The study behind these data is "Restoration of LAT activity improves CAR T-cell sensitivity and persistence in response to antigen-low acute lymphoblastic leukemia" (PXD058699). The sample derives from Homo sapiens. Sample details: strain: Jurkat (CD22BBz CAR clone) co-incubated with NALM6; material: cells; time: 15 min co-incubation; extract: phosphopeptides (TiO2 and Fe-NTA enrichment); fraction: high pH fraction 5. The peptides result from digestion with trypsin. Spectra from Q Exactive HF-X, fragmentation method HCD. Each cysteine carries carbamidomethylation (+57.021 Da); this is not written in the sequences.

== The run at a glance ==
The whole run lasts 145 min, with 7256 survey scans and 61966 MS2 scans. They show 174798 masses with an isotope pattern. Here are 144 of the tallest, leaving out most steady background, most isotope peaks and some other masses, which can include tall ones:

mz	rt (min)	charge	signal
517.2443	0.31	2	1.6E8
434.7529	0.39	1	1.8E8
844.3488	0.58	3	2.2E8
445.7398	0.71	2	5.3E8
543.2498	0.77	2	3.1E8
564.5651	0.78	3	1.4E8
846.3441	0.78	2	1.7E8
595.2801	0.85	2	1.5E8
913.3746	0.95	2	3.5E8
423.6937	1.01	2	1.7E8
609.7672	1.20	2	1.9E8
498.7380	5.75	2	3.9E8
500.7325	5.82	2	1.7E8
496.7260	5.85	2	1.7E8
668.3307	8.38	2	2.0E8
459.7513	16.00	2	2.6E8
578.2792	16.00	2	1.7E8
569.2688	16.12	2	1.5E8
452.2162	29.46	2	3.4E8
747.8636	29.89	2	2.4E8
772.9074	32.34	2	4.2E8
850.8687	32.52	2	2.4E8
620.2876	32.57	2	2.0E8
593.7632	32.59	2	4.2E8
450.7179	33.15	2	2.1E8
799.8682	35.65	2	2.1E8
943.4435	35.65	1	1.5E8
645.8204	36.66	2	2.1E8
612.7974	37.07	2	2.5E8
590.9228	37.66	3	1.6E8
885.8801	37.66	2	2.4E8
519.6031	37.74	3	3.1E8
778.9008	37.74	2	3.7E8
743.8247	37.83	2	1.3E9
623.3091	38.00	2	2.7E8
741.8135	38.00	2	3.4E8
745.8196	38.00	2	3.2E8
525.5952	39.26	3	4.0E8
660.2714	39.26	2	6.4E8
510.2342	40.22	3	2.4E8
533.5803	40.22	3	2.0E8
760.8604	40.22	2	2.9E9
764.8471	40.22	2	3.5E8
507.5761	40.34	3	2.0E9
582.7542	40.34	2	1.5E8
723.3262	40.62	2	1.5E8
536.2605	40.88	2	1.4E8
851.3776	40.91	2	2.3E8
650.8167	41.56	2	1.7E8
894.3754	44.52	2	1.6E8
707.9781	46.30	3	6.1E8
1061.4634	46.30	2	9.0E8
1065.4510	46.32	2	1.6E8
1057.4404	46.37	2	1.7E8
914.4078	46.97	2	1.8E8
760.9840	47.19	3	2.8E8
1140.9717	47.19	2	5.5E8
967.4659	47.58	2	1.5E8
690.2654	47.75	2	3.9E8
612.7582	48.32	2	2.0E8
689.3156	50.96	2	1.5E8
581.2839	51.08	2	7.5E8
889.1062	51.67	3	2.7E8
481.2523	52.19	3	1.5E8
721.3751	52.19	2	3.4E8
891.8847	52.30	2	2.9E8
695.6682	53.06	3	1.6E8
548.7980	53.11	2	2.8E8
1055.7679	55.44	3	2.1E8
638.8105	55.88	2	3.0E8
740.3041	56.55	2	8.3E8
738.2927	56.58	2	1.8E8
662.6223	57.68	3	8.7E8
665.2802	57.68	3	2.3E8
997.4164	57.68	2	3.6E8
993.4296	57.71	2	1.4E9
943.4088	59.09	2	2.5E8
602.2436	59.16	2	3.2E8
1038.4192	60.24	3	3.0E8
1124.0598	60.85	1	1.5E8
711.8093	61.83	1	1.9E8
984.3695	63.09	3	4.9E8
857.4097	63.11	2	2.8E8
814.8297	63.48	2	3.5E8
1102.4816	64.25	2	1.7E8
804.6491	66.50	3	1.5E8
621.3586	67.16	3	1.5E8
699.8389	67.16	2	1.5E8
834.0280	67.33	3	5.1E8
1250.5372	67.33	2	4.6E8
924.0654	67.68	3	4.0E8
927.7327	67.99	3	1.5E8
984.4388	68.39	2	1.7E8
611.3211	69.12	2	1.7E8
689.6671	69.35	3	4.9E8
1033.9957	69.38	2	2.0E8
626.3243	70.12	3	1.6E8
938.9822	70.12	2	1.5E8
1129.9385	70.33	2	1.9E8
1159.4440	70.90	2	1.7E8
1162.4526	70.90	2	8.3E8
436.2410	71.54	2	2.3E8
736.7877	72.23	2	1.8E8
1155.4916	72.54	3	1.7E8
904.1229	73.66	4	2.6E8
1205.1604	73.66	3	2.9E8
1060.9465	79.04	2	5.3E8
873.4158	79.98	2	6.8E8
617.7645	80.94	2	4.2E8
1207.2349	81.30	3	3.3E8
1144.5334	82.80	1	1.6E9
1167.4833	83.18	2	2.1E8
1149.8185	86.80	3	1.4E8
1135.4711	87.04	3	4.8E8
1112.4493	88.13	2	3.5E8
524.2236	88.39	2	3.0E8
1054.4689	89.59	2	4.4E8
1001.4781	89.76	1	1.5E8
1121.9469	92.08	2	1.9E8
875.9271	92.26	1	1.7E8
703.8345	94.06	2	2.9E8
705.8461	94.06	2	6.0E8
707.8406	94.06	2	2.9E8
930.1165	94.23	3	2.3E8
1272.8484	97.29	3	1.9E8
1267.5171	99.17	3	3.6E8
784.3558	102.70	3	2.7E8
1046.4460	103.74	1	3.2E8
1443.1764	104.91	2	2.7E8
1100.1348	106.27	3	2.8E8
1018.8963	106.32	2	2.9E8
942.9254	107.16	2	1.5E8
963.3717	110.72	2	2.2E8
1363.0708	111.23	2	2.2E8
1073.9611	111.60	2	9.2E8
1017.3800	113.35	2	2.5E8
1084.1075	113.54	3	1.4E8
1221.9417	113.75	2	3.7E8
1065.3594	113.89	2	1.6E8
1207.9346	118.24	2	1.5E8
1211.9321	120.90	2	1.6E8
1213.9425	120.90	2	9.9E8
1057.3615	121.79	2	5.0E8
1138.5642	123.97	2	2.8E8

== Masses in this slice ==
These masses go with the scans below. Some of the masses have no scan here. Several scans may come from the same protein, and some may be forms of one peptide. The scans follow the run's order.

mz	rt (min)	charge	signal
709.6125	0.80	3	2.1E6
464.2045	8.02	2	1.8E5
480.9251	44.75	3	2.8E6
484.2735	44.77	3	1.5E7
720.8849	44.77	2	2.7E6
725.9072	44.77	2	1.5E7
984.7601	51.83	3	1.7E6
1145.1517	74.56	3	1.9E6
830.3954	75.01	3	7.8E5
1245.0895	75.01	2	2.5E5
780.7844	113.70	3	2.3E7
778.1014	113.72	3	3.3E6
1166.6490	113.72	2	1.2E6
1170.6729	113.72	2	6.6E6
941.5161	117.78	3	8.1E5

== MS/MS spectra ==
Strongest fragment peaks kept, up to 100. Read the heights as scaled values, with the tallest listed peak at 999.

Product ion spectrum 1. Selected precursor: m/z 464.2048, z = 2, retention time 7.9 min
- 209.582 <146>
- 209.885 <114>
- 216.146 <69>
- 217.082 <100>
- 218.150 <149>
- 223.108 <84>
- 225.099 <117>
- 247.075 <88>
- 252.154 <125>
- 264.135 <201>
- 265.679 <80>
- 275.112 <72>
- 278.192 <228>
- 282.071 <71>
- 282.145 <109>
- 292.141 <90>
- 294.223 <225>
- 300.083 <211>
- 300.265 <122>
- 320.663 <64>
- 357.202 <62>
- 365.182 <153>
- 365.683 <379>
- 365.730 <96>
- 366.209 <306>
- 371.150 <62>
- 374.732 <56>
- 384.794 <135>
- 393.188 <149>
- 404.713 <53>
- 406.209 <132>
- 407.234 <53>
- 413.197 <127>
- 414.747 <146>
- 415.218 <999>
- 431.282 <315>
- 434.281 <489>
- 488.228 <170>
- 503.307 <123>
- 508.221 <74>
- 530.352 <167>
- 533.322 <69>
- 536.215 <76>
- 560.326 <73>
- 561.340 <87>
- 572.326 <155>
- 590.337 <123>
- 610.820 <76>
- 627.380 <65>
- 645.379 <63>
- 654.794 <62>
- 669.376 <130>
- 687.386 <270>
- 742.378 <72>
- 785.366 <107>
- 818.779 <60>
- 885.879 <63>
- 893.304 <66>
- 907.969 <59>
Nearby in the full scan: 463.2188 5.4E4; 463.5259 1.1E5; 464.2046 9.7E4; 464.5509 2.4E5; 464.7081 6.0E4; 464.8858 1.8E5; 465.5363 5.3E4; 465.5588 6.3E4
Putative IDs:
1. S[Phospho]DDVHLR[Label:13C(6)] [very strong, 99%]
Annotated peaks: y4^2 (265.679), y2 (294.223), b3-H3PO4 (300.083), precursor-H3PO4^2 (415.218), y3 (431.282), y4 (530.352), b5-H3PO4 (536.215), y5 (645.379)

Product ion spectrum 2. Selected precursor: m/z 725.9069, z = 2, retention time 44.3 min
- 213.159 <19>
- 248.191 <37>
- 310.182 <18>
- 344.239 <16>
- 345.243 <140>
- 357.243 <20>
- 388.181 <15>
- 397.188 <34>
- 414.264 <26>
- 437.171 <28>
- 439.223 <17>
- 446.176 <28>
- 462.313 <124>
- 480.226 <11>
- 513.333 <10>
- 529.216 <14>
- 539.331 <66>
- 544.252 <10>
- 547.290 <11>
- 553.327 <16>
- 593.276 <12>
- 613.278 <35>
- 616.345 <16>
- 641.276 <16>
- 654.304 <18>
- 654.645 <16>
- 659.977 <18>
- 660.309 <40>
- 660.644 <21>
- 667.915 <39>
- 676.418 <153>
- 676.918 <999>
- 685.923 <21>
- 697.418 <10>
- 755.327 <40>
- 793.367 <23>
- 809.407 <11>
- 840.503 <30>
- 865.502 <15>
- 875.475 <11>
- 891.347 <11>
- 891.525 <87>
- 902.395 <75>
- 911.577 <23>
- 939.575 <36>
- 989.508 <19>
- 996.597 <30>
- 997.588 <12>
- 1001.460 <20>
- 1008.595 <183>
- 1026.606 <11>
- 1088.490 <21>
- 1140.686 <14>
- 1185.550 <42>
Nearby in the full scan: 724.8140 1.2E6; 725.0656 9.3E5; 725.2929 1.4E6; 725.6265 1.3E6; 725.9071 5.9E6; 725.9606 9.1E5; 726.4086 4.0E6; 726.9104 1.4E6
Putative IDs:
1. VISR[Label:13C(6)]PPPSVS[Phospho]PPK[Label:2H(4)] [very strong, 99%]
Annotated peaks: b2 (213.159), y2 (248.191), y3 (345.243), y4-H3PO4 (414.264), b4 (462.313), y5-H3PO4 (513.333), b11-H3PO4^2 (553.327), precursor-H3PO4^2 (676.918), y7-H3PO4 (697.418), b8 (840.503), y9-H3PO4 (891.525), a9 (911.577), b9 (939.575), y9 (989.508), b10-H3PO4 (1008.595), y11-H3PO4 (1140.686)

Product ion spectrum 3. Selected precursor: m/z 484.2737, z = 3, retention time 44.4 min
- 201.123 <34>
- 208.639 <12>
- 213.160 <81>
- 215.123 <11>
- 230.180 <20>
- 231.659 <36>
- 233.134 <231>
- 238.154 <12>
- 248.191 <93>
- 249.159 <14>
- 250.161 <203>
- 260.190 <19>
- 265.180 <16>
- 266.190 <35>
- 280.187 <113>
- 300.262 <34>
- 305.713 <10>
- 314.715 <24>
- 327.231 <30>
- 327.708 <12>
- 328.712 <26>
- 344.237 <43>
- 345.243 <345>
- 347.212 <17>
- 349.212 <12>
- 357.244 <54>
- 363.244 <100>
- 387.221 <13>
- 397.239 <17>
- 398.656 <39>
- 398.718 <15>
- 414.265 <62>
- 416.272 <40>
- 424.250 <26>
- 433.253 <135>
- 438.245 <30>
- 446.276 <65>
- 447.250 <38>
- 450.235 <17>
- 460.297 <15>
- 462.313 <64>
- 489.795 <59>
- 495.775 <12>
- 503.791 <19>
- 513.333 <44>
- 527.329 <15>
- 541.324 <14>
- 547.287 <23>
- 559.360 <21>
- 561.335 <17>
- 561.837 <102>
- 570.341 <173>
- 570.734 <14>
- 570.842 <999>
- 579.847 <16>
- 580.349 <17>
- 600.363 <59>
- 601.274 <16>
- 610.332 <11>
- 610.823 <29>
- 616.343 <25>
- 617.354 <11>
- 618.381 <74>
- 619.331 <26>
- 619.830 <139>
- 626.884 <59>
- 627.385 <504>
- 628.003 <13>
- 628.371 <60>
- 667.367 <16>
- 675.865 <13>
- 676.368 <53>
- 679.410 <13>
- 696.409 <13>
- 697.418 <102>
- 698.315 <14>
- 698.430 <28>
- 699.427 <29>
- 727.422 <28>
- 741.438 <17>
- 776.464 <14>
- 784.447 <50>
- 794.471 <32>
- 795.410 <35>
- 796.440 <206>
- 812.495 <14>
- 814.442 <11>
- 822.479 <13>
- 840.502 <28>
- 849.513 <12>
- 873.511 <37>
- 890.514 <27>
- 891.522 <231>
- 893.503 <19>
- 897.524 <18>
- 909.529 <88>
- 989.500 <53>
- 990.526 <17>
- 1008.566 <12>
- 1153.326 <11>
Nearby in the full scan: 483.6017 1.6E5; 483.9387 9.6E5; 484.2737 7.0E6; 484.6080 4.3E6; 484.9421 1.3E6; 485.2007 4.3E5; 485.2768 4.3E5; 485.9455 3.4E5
The same neutral mass as scan 2, at another charge and at about the same time. Shared peaks include scan 2's b2, b4, b8, y2, y3 and y9.
Putative IDs:
1. VISR[Label:13C(6)]PPPSVS[Phospho]PPK[Label:2H(4)] [very strong, 99%]
Annotated peaks: int IS (201.123), b2 (213.160), y2-H2O (230.180), b4^2 (231.659), y2 (248.191), int SR[Label:13C(6)] (250.161), b5^2 (280.187), y3-H2O (327.231), b6^2 (328.712), y3 (345.243), int SR[Label:13C(6)]P (347.212), y7-H3PO4^2 (349.212), int ISR[Label:13C(6)] (363.244), y4-H3PO4 (414.265), int ISR[Label:13C(6)]P (460.297), b4 (462.313), y5-H3PO4 (513.333), y10-H3PO4^2 (527.329), b5 (559.360), y11-H3PO4^2 (570.842), y6-H3PO4 (600.363), y11-H2O^2 (610.823), y11^2 (619.830), y12-H3PO4^2 (627.385), y12-H2O^2 (667.367), y12^2 (676.368), y7-H3PO4 (697.418), y8-H3PO4 (794.471), b8 (840.502), y9-H3PO4 (891.522), y9 (989.500)

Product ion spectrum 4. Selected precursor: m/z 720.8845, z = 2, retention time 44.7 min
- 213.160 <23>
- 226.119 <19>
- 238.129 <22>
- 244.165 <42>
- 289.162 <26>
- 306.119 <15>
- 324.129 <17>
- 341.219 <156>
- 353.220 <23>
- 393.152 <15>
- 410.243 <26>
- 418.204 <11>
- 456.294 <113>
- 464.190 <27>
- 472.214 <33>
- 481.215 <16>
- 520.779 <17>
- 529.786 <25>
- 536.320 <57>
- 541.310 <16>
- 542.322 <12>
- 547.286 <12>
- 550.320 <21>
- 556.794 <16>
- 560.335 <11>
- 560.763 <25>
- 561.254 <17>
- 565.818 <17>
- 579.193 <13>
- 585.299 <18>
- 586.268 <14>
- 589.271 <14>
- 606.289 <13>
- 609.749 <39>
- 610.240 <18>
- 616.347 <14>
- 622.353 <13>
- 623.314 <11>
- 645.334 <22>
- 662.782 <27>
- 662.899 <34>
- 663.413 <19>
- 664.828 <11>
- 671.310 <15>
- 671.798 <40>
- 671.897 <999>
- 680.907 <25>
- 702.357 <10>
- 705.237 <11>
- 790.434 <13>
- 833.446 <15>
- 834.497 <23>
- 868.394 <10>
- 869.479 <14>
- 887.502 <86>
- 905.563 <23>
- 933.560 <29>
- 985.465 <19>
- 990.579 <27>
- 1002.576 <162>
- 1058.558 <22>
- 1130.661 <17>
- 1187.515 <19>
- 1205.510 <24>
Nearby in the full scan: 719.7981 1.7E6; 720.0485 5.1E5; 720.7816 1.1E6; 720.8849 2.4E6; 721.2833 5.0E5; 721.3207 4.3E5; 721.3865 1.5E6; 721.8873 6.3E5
Putative IDs:
1. VISRPPPSVS[Phospho]PPK [very strong, 99%]
Annotated peaks: b2 (213.160), y2 (244.165), y3 (341.219), y4-H3PO4 (410.243), b4 (456.294), b5-NH3 (536.320), b11-H3PO4^2 (550.320), y11-H3PO4^2 (565.818), y5-H2O (589.271), y11-NH3^2 (606.289), y12-H3PO4^2 (622.353), precursor-H3PO4^2 (671.897), y8-H3PO4 (790.434), b8 (834.497), y9-H3PO4 (887.502), a9 (905.563), b9 (933.560), y9 (985.465), b10-H3PO4 (1002.576)

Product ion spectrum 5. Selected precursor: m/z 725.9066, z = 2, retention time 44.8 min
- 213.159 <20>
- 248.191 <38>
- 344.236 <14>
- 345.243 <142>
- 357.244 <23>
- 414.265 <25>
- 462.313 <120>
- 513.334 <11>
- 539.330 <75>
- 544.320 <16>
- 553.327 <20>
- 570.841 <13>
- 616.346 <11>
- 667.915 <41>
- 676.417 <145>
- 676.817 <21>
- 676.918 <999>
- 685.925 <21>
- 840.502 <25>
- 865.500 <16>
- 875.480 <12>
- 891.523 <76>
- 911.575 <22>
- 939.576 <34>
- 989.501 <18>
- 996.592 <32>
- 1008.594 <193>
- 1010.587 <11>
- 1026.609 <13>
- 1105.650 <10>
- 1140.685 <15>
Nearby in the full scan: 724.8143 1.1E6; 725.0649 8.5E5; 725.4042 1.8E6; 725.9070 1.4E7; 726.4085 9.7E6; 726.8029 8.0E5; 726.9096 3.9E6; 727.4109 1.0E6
The same precursor as scan 2 and at about the same time. Shared peaks include scan 2's b2, b4, b8, b9, y2, y3 and y9.
Putative IDs:
1. VISR[Label:13C(6)]PPPSVS[Phospho]PPK[Label:2H(4)] [very strong, 99%]
Annotated peaks: b2 (213.159), y2 (248.191), y3 (345.243), y4-H3PO4 (414.265), b4 (462.313), y5-H3PO4 (513.334), b11-H3PO4^2 (553.327), y11-H3PO4^2 (570.841), precursor-H3PO4^2 (676.918), b8 (840.502), y9-H3PO4 (891.523), a9 (911.575), b9 (939.576), y9 (989.501), b10-H3PO4 (1008.594), b11-H3PO4 (1105.650), y11-H3PO4 (1140.685)

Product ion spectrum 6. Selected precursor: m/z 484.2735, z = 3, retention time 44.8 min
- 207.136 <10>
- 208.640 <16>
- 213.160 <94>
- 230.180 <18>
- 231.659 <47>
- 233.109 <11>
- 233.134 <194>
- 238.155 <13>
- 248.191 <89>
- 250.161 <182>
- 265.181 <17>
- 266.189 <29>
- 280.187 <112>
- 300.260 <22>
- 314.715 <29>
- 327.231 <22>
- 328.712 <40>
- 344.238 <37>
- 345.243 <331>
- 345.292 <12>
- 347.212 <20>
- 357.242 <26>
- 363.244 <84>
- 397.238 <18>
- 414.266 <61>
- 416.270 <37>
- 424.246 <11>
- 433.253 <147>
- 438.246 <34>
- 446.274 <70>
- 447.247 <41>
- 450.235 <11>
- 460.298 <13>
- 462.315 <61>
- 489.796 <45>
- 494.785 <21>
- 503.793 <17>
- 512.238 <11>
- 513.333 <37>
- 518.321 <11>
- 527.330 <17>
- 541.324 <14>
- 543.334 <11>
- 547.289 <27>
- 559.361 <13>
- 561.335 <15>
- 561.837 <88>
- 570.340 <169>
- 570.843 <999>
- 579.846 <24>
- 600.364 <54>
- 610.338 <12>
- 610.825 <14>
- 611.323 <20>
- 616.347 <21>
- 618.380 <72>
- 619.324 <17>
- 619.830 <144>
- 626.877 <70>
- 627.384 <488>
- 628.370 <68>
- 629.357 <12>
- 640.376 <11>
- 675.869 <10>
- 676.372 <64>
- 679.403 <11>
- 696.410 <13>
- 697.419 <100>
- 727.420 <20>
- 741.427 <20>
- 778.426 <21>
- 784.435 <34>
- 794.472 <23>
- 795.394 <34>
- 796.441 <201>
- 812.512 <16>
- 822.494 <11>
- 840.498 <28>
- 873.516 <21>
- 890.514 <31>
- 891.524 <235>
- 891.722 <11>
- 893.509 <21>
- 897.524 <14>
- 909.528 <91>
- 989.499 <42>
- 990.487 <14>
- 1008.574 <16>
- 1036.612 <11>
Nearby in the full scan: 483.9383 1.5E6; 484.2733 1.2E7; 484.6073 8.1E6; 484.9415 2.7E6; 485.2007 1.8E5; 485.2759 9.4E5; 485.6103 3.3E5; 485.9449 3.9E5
Same neutral mass as scan 5, at another charge and at about the same time. The peaks in common include scan 5's b2, b4, b8, y2, y3 and y9.
Putative IDs:
1. VISR[Label:13C(6)]PPPSVS[Phospho]PPK[Label:2H(4)] [very strong, 99%]
Annotated peaks: b2 (213.160), y2-H2O (230.180), b4^2 (231.659), y2 (248.191), int SR[Label:13C(6)] (250.161), b5^2 (280.187), y3-H2O (327.231), b6^2 (328.712), y3 (345.243), int SR[Label:13C(6)]P (347.212), int ISR[Label:13C(6)] (363.244), y4-H3PO4 (414.266), int ISR[Label:13C(6)]P (460.298), b4 (462.315), y4 (512.238), y5-H3PO4 (513.333), y10-H3PO4^2 (527.330), b5 (559.361), y11-H3PO4^2 (570.843), y6-H3PO4 (600.364), y11-H2O^2 (610.825), y11-NH3^2 (611.323), y11^2 (619.830), y12-H3PO4^2 (627.384), y12^2 (676.372), y7-H3PO4 (697.419), y8-H3PO4 (794.472), y7 (795.394), a8 (812.512), b8-H2O (822.494), b8 (840.498), y9-H3PO4 (891.524), y9 (989.499)

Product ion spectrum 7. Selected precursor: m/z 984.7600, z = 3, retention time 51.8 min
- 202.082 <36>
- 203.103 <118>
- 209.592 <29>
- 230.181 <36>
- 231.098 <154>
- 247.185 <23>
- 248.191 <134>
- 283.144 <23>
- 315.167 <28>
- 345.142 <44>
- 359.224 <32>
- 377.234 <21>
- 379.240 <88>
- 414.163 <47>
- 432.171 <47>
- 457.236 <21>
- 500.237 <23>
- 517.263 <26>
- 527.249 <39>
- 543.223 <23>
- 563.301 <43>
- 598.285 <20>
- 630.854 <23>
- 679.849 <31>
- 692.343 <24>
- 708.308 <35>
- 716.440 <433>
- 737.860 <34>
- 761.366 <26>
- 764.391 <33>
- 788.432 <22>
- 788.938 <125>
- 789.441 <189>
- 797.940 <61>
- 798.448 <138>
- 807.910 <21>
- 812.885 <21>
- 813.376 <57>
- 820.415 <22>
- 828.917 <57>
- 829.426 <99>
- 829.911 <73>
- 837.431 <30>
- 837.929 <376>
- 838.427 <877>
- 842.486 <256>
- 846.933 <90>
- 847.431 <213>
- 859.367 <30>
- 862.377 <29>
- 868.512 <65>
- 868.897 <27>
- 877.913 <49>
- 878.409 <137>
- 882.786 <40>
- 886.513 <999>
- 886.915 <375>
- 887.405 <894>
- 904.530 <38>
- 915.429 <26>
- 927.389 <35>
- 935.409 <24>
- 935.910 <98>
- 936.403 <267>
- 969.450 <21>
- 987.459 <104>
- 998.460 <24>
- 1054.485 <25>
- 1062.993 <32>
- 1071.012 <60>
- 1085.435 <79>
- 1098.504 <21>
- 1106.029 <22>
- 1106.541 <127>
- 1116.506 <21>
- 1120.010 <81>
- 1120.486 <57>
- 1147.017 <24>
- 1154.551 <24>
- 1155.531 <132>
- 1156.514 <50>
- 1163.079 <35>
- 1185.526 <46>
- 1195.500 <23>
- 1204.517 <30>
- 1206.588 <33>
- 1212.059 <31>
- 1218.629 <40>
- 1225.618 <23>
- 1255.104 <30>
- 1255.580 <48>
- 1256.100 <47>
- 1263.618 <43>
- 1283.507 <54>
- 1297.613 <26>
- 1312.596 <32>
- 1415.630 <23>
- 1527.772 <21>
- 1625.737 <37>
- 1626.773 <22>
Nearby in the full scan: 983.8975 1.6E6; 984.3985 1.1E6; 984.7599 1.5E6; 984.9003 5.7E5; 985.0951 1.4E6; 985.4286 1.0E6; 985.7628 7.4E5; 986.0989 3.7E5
Putative IDs:
1. TENSLANENQQPIK[Label:2H(4)]S[Phospho]EPES[Phospho]EGEEPK[Label:2H(4)] [very strong, 99%]
Annotated peaks: a2 (203.103), y2-H2O (230.181), b2 (231.098), y2 (248.191), b3 (345.142), y3-H2O (359.224), y3 (377.234), b4-H2O (414.163), b4 (432.171), b5-H2O (527.249), y9^2 (543.223), y5 (563.301), b6-H2O (598.285), y6 (692.343), y12-H3PO4^2 (708.308), y7-H3PO4 (761.366), y14-H3PO4^2 (813.376), y14^2 (862.377), y9-H3PO4 (987.459), y17-H3PO4^2 (998.460), y18-H3PO4^2 (1062.993), y9 (1085.435), y10-H3PO4 (1116.506), y19-H3PO4^2 (1120.010), y20-H3PO4^2 (1155.531), b20^2 (1195.500), y20^2 (1204.517), y21-H3PO4^2 (1212.059), y22-H3PO4^2 (1255.580), y11-H3PO4 (1283.507), y23-H3PO4^2 (1312.596), y12-H3PO4 (1415.630), y14-H3PO4 (1625.737)

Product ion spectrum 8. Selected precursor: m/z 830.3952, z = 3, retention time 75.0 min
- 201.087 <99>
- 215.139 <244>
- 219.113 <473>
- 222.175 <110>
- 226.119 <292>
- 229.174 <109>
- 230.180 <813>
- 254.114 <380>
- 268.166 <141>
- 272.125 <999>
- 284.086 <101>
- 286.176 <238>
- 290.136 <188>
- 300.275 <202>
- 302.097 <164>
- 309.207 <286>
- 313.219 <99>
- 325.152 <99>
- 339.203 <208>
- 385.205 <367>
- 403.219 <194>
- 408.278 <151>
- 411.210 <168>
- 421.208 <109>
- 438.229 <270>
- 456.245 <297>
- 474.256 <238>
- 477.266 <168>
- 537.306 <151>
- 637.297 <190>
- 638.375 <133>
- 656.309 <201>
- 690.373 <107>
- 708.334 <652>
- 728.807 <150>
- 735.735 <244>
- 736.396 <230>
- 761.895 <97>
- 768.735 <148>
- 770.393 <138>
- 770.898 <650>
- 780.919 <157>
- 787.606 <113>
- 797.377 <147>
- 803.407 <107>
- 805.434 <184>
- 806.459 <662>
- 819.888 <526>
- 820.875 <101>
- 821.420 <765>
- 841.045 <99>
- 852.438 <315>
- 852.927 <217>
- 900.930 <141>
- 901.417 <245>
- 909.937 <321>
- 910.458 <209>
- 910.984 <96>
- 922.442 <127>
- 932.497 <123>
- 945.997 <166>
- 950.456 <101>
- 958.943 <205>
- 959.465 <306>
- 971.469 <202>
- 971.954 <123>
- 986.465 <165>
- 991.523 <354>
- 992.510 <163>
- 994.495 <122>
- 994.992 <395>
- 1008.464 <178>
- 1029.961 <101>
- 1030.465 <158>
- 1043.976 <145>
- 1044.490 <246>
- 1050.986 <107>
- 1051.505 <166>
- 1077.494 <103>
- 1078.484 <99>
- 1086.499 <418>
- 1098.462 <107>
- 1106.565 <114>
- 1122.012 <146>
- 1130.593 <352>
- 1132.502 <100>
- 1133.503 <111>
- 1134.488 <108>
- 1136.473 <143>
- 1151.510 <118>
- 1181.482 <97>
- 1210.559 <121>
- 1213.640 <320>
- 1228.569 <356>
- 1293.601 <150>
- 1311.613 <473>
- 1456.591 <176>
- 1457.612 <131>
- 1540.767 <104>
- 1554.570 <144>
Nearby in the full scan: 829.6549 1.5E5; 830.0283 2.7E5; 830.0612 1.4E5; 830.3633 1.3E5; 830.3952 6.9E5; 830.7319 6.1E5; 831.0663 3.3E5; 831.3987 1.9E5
Putative IDs:
1. STTLAVDYPK[Label:2H(4)]T[Phospho]PTGS[Phospho]PATEVSAK[Label:2H(4)] [very strong, 98%]
Annotated peaks: y2 (222.175), int TLA-H2O (268.166), b3-H2O (272.125), int TLA (286.176), b3 (290.136), y3 (309.207), b4-H2O (385.205), b4 (403.219), y4 (408.278), b5-H2O (456.245), b5 (474.256), y6 (638.375), y13-H3PO4^2 (656.309), y15-H3PO4^2 (770.898), y8 (806.459), y15^2 (819.888), y16-H3PO4^2 (852.438), y16^2 (901.417), y17-H3PO4^2 (909.937), y10-H3PO4 (932.497), y17^2 (958.943), y18-H3PO4^2 (959.465), y19-H3PO4^2 (994.992), y18^2 (1008.464), y10 (1030.465), y19^2 (1043.976), y12-H3PO4 (1130.593), b21^2 (1134.488), y12-H2O (1210.559), y12 (1228.569), y13-H3PO4 (1311.613), y15-H3PO4 (1540.767)

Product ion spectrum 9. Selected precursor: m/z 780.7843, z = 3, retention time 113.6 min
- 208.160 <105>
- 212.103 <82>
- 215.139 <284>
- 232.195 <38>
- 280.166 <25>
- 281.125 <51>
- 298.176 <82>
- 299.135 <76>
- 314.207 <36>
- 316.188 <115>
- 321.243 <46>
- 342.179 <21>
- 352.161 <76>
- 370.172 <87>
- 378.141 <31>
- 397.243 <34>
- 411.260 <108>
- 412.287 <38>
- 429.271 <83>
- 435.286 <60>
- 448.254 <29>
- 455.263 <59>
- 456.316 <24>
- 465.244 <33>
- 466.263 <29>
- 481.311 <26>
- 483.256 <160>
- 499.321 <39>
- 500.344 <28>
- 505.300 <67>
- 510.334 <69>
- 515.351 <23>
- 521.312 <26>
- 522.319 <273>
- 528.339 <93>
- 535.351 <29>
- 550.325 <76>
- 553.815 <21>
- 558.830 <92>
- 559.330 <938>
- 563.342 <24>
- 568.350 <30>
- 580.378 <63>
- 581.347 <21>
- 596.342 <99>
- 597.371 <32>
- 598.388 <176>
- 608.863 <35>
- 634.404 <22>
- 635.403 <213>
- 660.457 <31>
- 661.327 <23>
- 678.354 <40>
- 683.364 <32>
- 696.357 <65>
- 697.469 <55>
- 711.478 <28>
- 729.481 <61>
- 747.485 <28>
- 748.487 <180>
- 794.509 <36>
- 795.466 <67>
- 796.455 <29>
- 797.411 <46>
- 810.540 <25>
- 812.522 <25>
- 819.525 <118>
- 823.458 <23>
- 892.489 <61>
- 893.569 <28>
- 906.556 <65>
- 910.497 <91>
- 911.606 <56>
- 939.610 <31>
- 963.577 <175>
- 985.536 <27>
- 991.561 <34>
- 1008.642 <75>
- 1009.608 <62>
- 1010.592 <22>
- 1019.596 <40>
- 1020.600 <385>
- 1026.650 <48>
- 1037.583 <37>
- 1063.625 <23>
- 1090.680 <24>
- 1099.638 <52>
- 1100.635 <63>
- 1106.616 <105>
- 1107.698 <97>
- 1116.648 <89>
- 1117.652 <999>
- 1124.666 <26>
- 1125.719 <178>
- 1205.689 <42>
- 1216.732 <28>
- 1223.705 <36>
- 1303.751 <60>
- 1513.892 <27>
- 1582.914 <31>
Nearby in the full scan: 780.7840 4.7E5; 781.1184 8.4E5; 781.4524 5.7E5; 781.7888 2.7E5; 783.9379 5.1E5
Putative IDs:
1. TITLVK[Label:2H(4)]S[Phospho]PISVPGGSALISNLGK[Label:2H(4)] [very strong, 99%]
Annotated peaks: y2 (208.160), int PGG (212.103), b2 (215.139), int VK[Label:2H(4)] (232.195), b3-H2O (298.176), int PGGS (299.135), int TLV (314.207), b3 (316.188), y3 (321.243), int PGGSA (370.172), int S[Phospho]PI (378.141), int PISV (397.243), b4-H2O (411.260), b4 (429.271), y4 (435.286), int PGGSAL (483.256), a5 (500.344), b5-H2O (510.334), y5 (522.319), b5 (528.339), y12-H2O^2 (550.325), b10-H2O^2 (553.815), y12^2 (559.330), y13^2 (608.863), y6 (635.403), b6 (660.457), b7-H3PO4 (729.481), y7 (748.487), y8 (819.525), y9 (906.556), b9-H3PO4 (939.610), y10 (963.577), y11 (1020.600), b10-H3PO4 (1026.650), y12-H2O (1099.638), y12-NH3 (1100.635), b10-H2O (1106.616), y12 (1117.652), b11-H3PO4 (1125.719), b11-H2O (1205.689), b11 (1223.705), y14 (1303.751), y16 (1513.892), y17-H3PO4 (1582.914)

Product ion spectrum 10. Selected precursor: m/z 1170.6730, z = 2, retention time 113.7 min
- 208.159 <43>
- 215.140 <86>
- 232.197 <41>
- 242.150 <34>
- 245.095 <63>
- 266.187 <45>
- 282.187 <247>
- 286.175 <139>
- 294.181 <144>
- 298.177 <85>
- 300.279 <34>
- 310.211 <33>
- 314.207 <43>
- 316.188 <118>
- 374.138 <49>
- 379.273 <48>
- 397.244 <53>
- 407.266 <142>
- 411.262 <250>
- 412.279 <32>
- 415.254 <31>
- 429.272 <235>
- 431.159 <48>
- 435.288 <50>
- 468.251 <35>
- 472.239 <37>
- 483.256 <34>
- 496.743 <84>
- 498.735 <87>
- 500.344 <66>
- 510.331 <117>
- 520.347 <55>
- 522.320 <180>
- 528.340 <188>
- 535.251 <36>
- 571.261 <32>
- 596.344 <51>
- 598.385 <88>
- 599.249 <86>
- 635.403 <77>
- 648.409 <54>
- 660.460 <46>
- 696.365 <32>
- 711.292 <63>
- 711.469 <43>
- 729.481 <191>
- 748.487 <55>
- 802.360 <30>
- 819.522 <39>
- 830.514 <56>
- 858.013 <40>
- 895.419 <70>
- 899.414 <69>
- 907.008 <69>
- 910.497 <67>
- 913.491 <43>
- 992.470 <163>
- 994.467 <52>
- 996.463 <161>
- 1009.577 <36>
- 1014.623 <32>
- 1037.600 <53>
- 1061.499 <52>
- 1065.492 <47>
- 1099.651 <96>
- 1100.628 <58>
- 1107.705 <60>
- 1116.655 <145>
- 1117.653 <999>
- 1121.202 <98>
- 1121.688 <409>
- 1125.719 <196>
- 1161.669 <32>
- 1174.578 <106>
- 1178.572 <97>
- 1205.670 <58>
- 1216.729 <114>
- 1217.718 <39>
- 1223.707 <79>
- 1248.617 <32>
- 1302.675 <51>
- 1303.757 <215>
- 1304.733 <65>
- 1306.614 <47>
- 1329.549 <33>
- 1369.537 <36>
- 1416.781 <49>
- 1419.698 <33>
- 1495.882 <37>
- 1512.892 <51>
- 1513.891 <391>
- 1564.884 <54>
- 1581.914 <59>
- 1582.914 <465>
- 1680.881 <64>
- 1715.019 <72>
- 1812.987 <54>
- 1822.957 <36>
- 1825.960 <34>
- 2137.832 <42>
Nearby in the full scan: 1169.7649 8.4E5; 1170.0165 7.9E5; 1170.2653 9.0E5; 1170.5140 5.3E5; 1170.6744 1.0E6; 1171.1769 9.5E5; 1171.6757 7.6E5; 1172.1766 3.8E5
The same neutral mass as scan 9, at another charge and at about the same time. Shared peaks include scan 9's y4, y5, y6, y7, y8, y12, y14 and y16.
Putative IDs:
1. TITLVK[Label:2H(4)]S[Phospho]PISVPGGSALISNLGK[Label:2H(4)] [very strong, 99%]
Annotated peaks: y2 (208.159), b2 (215.140), int VK[Label:2H(4)] (232.197), b3-H2O (298.177), int TLV (314.207), b3 (316.188), int PISV (397.244), b4-H2O (411.262), b4 (429.272), y4 (435.288), int PGGSAL (483.256), a5 (500.344), b5-H2O (510.331), y5 (522.320), b5 (528.340), y6 (635.403), b6 (660.460), b7-H3PO4 (729.481), y7 (748.487), y8 (819.522), y18-H3PO4^2 (858.013), y18^2 (907.008), y21-H3PO4^2 (1014.623), b9 (1037.600), y12-H2O (1099.651), y12-NH3 (1100.628), y12 (1117.653), precursor-H3PO4^2 (1121.688), b11-H3PO4 (1125.719), precursor-H2O^2 (1161.669), y13 (1216.729), b11 (1223.707), y14 (1303.757), b14-H2O (1416.781), y16-H2O (1495.882), y16 (1513.891), y17-H3PO4 (1582.914), y17 (1680.881), y18-H3PO4 (1715.019)

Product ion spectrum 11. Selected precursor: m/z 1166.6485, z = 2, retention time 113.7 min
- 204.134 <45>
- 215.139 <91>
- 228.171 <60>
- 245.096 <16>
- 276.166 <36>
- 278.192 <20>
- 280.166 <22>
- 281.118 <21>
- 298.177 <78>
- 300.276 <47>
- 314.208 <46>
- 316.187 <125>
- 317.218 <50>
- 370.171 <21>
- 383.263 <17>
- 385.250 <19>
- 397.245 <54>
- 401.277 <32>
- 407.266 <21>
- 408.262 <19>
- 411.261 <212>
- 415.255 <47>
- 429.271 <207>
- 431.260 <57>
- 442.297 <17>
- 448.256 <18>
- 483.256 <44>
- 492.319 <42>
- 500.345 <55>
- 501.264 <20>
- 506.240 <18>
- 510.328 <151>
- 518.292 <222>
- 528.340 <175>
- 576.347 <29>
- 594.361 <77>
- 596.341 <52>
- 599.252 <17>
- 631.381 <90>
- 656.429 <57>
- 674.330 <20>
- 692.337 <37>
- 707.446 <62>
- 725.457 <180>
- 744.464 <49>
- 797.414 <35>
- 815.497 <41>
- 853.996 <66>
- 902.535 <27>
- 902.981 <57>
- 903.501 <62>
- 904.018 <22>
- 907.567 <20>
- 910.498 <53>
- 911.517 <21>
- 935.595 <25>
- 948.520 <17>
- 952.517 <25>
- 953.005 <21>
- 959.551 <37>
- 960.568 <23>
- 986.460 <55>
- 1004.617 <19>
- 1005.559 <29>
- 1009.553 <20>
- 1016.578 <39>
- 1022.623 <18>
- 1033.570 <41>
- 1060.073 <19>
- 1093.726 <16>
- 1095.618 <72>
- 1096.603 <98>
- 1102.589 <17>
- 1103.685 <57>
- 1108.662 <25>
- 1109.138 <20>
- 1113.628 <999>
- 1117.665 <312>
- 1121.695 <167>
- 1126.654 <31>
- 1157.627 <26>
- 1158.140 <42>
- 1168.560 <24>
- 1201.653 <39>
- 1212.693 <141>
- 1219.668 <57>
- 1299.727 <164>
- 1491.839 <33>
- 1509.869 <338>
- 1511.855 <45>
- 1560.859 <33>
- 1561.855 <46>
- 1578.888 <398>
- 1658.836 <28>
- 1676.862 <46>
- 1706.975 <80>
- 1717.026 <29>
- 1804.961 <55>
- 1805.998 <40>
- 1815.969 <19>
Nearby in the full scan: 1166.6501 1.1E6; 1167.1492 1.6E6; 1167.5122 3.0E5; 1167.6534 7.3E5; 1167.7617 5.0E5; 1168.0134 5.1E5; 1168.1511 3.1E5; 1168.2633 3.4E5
Against scan 9, this peptide measures about 8.05 Da lighter. The peaks in common include scan 9's b2, b3, b4 and b5.
Putative IDs:
1. TITLVKS[Phospho]PISVPGGSALISNLGK [very strong, 99%]
Annotated peaks: y2 (204.134), b2 (215.139), int VK (228.171), b3-H2O (298.177), int TLV (314.208), b3 (316.187), y3 (317.218), int PGGSA (370.171), int PISV (397.245), a4 (401.277), b4-H2O (411.261), b4 (429.271), y4 (431.260), int PGGSAL (483.256), a5 (500.345), y5-NH3 (501.264), int KS[Phospho]PI (506.240), b5-H2O (510.328), y5 (518.292), b5 (528.340), y6 (631.381), b6 (656.429), b7-H3PO4 (725.457), y7 (744.464), y8 (815.497), y18-H3PO4^2 (853.996), y9 (902.535), y18^2 (902.981), b9-H3PO4 (935.595), y19^2 (952.517), y10 (959.551), y11 (1016.578), b10-H3PO4 (1022.623), b9 (1033.570), y12-H2O (1095.618), y12-NH3 (1096.603), b10-H2O (1102.589), y12 (1113.628), precursor-H3PO4^2 (1117.665), b11-H3PO4 (1121.695), precursor-NH3^2 (1158.140), b11-H2O (1201.653), y13 (1212.693), b11 (1219.668), y14 (1299.727), y16-H2O (1491.839), y16 (1509.869), y17-H3PO4 (1578.888), y17-H2O (1658.836), y17 (1676.862), y18-H3PO4 (1706.975), b18-H3PO4 (1717.026), y18 (1804.961)

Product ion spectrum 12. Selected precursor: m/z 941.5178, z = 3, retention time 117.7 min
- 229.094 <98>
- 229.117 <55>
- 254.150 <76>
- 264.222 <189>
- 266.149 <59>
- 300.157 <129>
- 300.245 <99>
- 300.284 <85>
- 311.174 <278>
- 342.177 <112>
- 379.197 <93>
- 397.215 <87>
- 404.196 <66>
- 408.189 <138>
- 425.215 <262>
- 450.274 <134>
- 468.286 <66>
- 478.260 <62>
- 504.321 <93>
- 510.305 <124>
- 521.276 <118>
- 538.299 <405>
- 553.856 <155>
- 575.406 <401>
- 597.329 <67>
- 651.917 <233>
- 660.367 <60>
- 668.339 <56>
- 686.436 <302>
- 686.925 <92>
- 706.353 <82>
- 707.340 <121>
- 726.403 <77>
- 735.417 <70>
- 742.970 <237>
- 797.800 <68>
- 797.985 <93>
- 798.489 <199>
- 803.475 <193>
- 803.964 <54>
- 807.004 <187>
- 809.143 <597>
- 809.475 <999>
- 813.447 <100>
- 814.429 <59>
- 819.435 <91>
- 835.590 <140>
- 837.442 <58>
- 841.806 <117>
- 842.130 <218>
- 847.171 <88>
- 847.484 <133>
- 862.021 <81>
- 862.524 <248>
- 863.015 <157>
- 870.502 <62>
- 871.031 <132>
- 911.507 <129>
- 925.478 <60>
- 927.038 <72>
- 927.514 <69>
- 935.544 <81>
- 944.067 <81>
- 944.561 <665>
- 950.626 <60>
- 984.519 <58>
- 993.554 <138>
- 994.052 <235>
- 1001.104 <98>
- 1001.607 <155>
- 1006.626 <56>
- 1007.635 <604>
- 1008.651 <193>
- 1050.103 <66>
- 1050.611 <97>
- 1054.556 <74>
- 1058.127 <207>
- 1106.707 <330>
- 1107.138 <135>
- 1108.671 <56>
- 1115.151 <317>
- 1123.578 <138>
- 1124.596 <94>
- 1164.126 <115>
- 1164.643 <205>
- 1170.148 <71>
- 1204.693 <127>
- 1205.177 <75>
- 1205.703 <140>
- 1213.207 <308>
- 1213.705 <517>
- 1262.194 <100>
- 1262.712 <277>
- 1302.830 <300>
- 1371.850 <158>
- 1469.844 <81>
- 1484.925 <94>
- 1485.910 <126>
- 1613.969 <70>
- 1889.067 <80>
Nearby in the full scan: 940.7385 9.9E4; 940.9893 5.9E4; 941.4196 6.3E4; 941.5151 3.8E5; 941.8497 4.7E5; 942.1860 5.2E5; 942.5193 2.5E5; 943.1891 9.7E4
Putative IDs:
1. EGLPVNNIFQQIS[Phospho]PVVGDK[Label:2H(4)]QPTILK[Label:2H(4)] [very strong, 99%]
Annotated peaks: int NN (229.094), y2 (264.222), b3 (300.157), int PVN (311.174), int NNI (342.177), b4-H2O (379.197), b4 (397.215), int FQQ (404.196), int PVNN (425.215), b5-H2O (478.260), y9^2 (504.321), int PVNNI (538.299), y10^2 (553.856), y5 (575.406), y12^2 (651.917), y6-NH3 (686.436), b7-H2O (706.353), b7-NH3 (707.340), y13-H2O^2 (726.403), y13^2 (735.417), y14-H3PO4^2 (742.970), y15-H3PO4^2 (807.004), b8-H2O (819.435), y7 (835.590), b8 (837.442), y22^3 (841.806), y15-NH3^2 (847.484), y16-H3PO4^2 (871.031), y16-NH3^2 (911.507), y17-H3PO4^2 (944.561), y8 (950.626), b9 (984.519), y17^2 (993.554), y17^2 M+1 (994.052), y18-H3PO4^2 (1001.104), y18-H3PO4^2 M+1 (1001.607), y9 (1007.635), y18^2 (1050.103), y18^2 M+1 (1050.611), y19-H3PO4^2 (1058.127), y10 (1106.707), y20-H3PO4^2 (1115.151), y20^2 (1164.126), y21-NH3^2 (1205.177), y22-H3PO4^2 (1213.207), y22-H3PO4^2 M+1 (1213.705), y22^2 (1262.194), y12 (1302.830), y13-H3PO4 (1371.850), y13 (1469.844), y14-H3PO4 (1484.925)

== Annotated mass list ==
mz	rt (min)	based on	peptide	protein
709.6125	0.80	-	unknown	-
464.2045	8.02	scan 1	S[Phospho]DDVHLR[Label:13C(6)]	KDM2B
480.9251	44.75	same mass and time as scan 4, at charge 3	VISRPPPSVS[Phospho]PPK	KDM2B
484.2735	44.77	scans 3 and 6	VISR[Label:13C(6)]PPPSVS[Phospho]PPK[Label:2H(4)]	KDM2B
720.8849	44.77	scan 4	VISRPPPSVS[Phospho]PPK	KDM2B
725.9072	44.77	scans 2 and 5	VISR[Label:13C(6)]PPPSVS[Phospho]PPK[Label:2H(4)]	KDM2B
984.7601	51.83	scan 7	TENSLANENQQPIK[Label:2H(4)]S[Phospho]EPES[Phospho]EGEEPK[Label:2H(4)]	KDM2B
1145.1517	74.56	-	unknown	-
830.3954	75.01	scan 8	STTLAVDYPK[Label:2H(4)]T[Phospho]PTGS[Phospho]PATEVSAK[Label:2H(4)]	KDM2B
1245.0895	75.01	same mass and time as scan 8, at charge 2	STTLAVDYPK[Label:2H(4)]T[Phospho]PTGS[Phospho]PATEVSAK[Label:2H(4)]	KDM2B
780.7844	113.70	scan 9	TITLVK[Label:2H(4)]S[Phospho]PISVPGGSALISNLGK[Label:2H(4)]	HCFC1
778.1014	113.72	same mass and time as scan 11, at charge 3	TITLVKS[Phospho]PISVPGGSALISNLGK	HCFC1
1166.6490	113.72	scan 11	TITLVKS[Phospho]PISVPGGSALISNLGK	HCFC1
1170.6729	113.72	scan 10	TITLVK[Label:2H(4)]S[Phospho]PISVPGGSALISNLGK[Label:2H(4)]	HCFC1
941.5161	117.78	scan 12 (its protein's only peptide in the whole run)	EGLPVNNIFQQIS[Phospho]PVVGDK[Label:2H(4)]QPTILK[Label:2H(4)]	MED16 (rests on one peptide)

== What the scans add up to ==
- Scans 1, 2, 3, 4, 5, 6, 7 and 8: 4 peptides of Lysine-specific demethylase 2B (KDM2B, Q8NHM5). These scans cover residues 483-505, 795-801, 961-985 and 1022-1034 of its 1336 residues.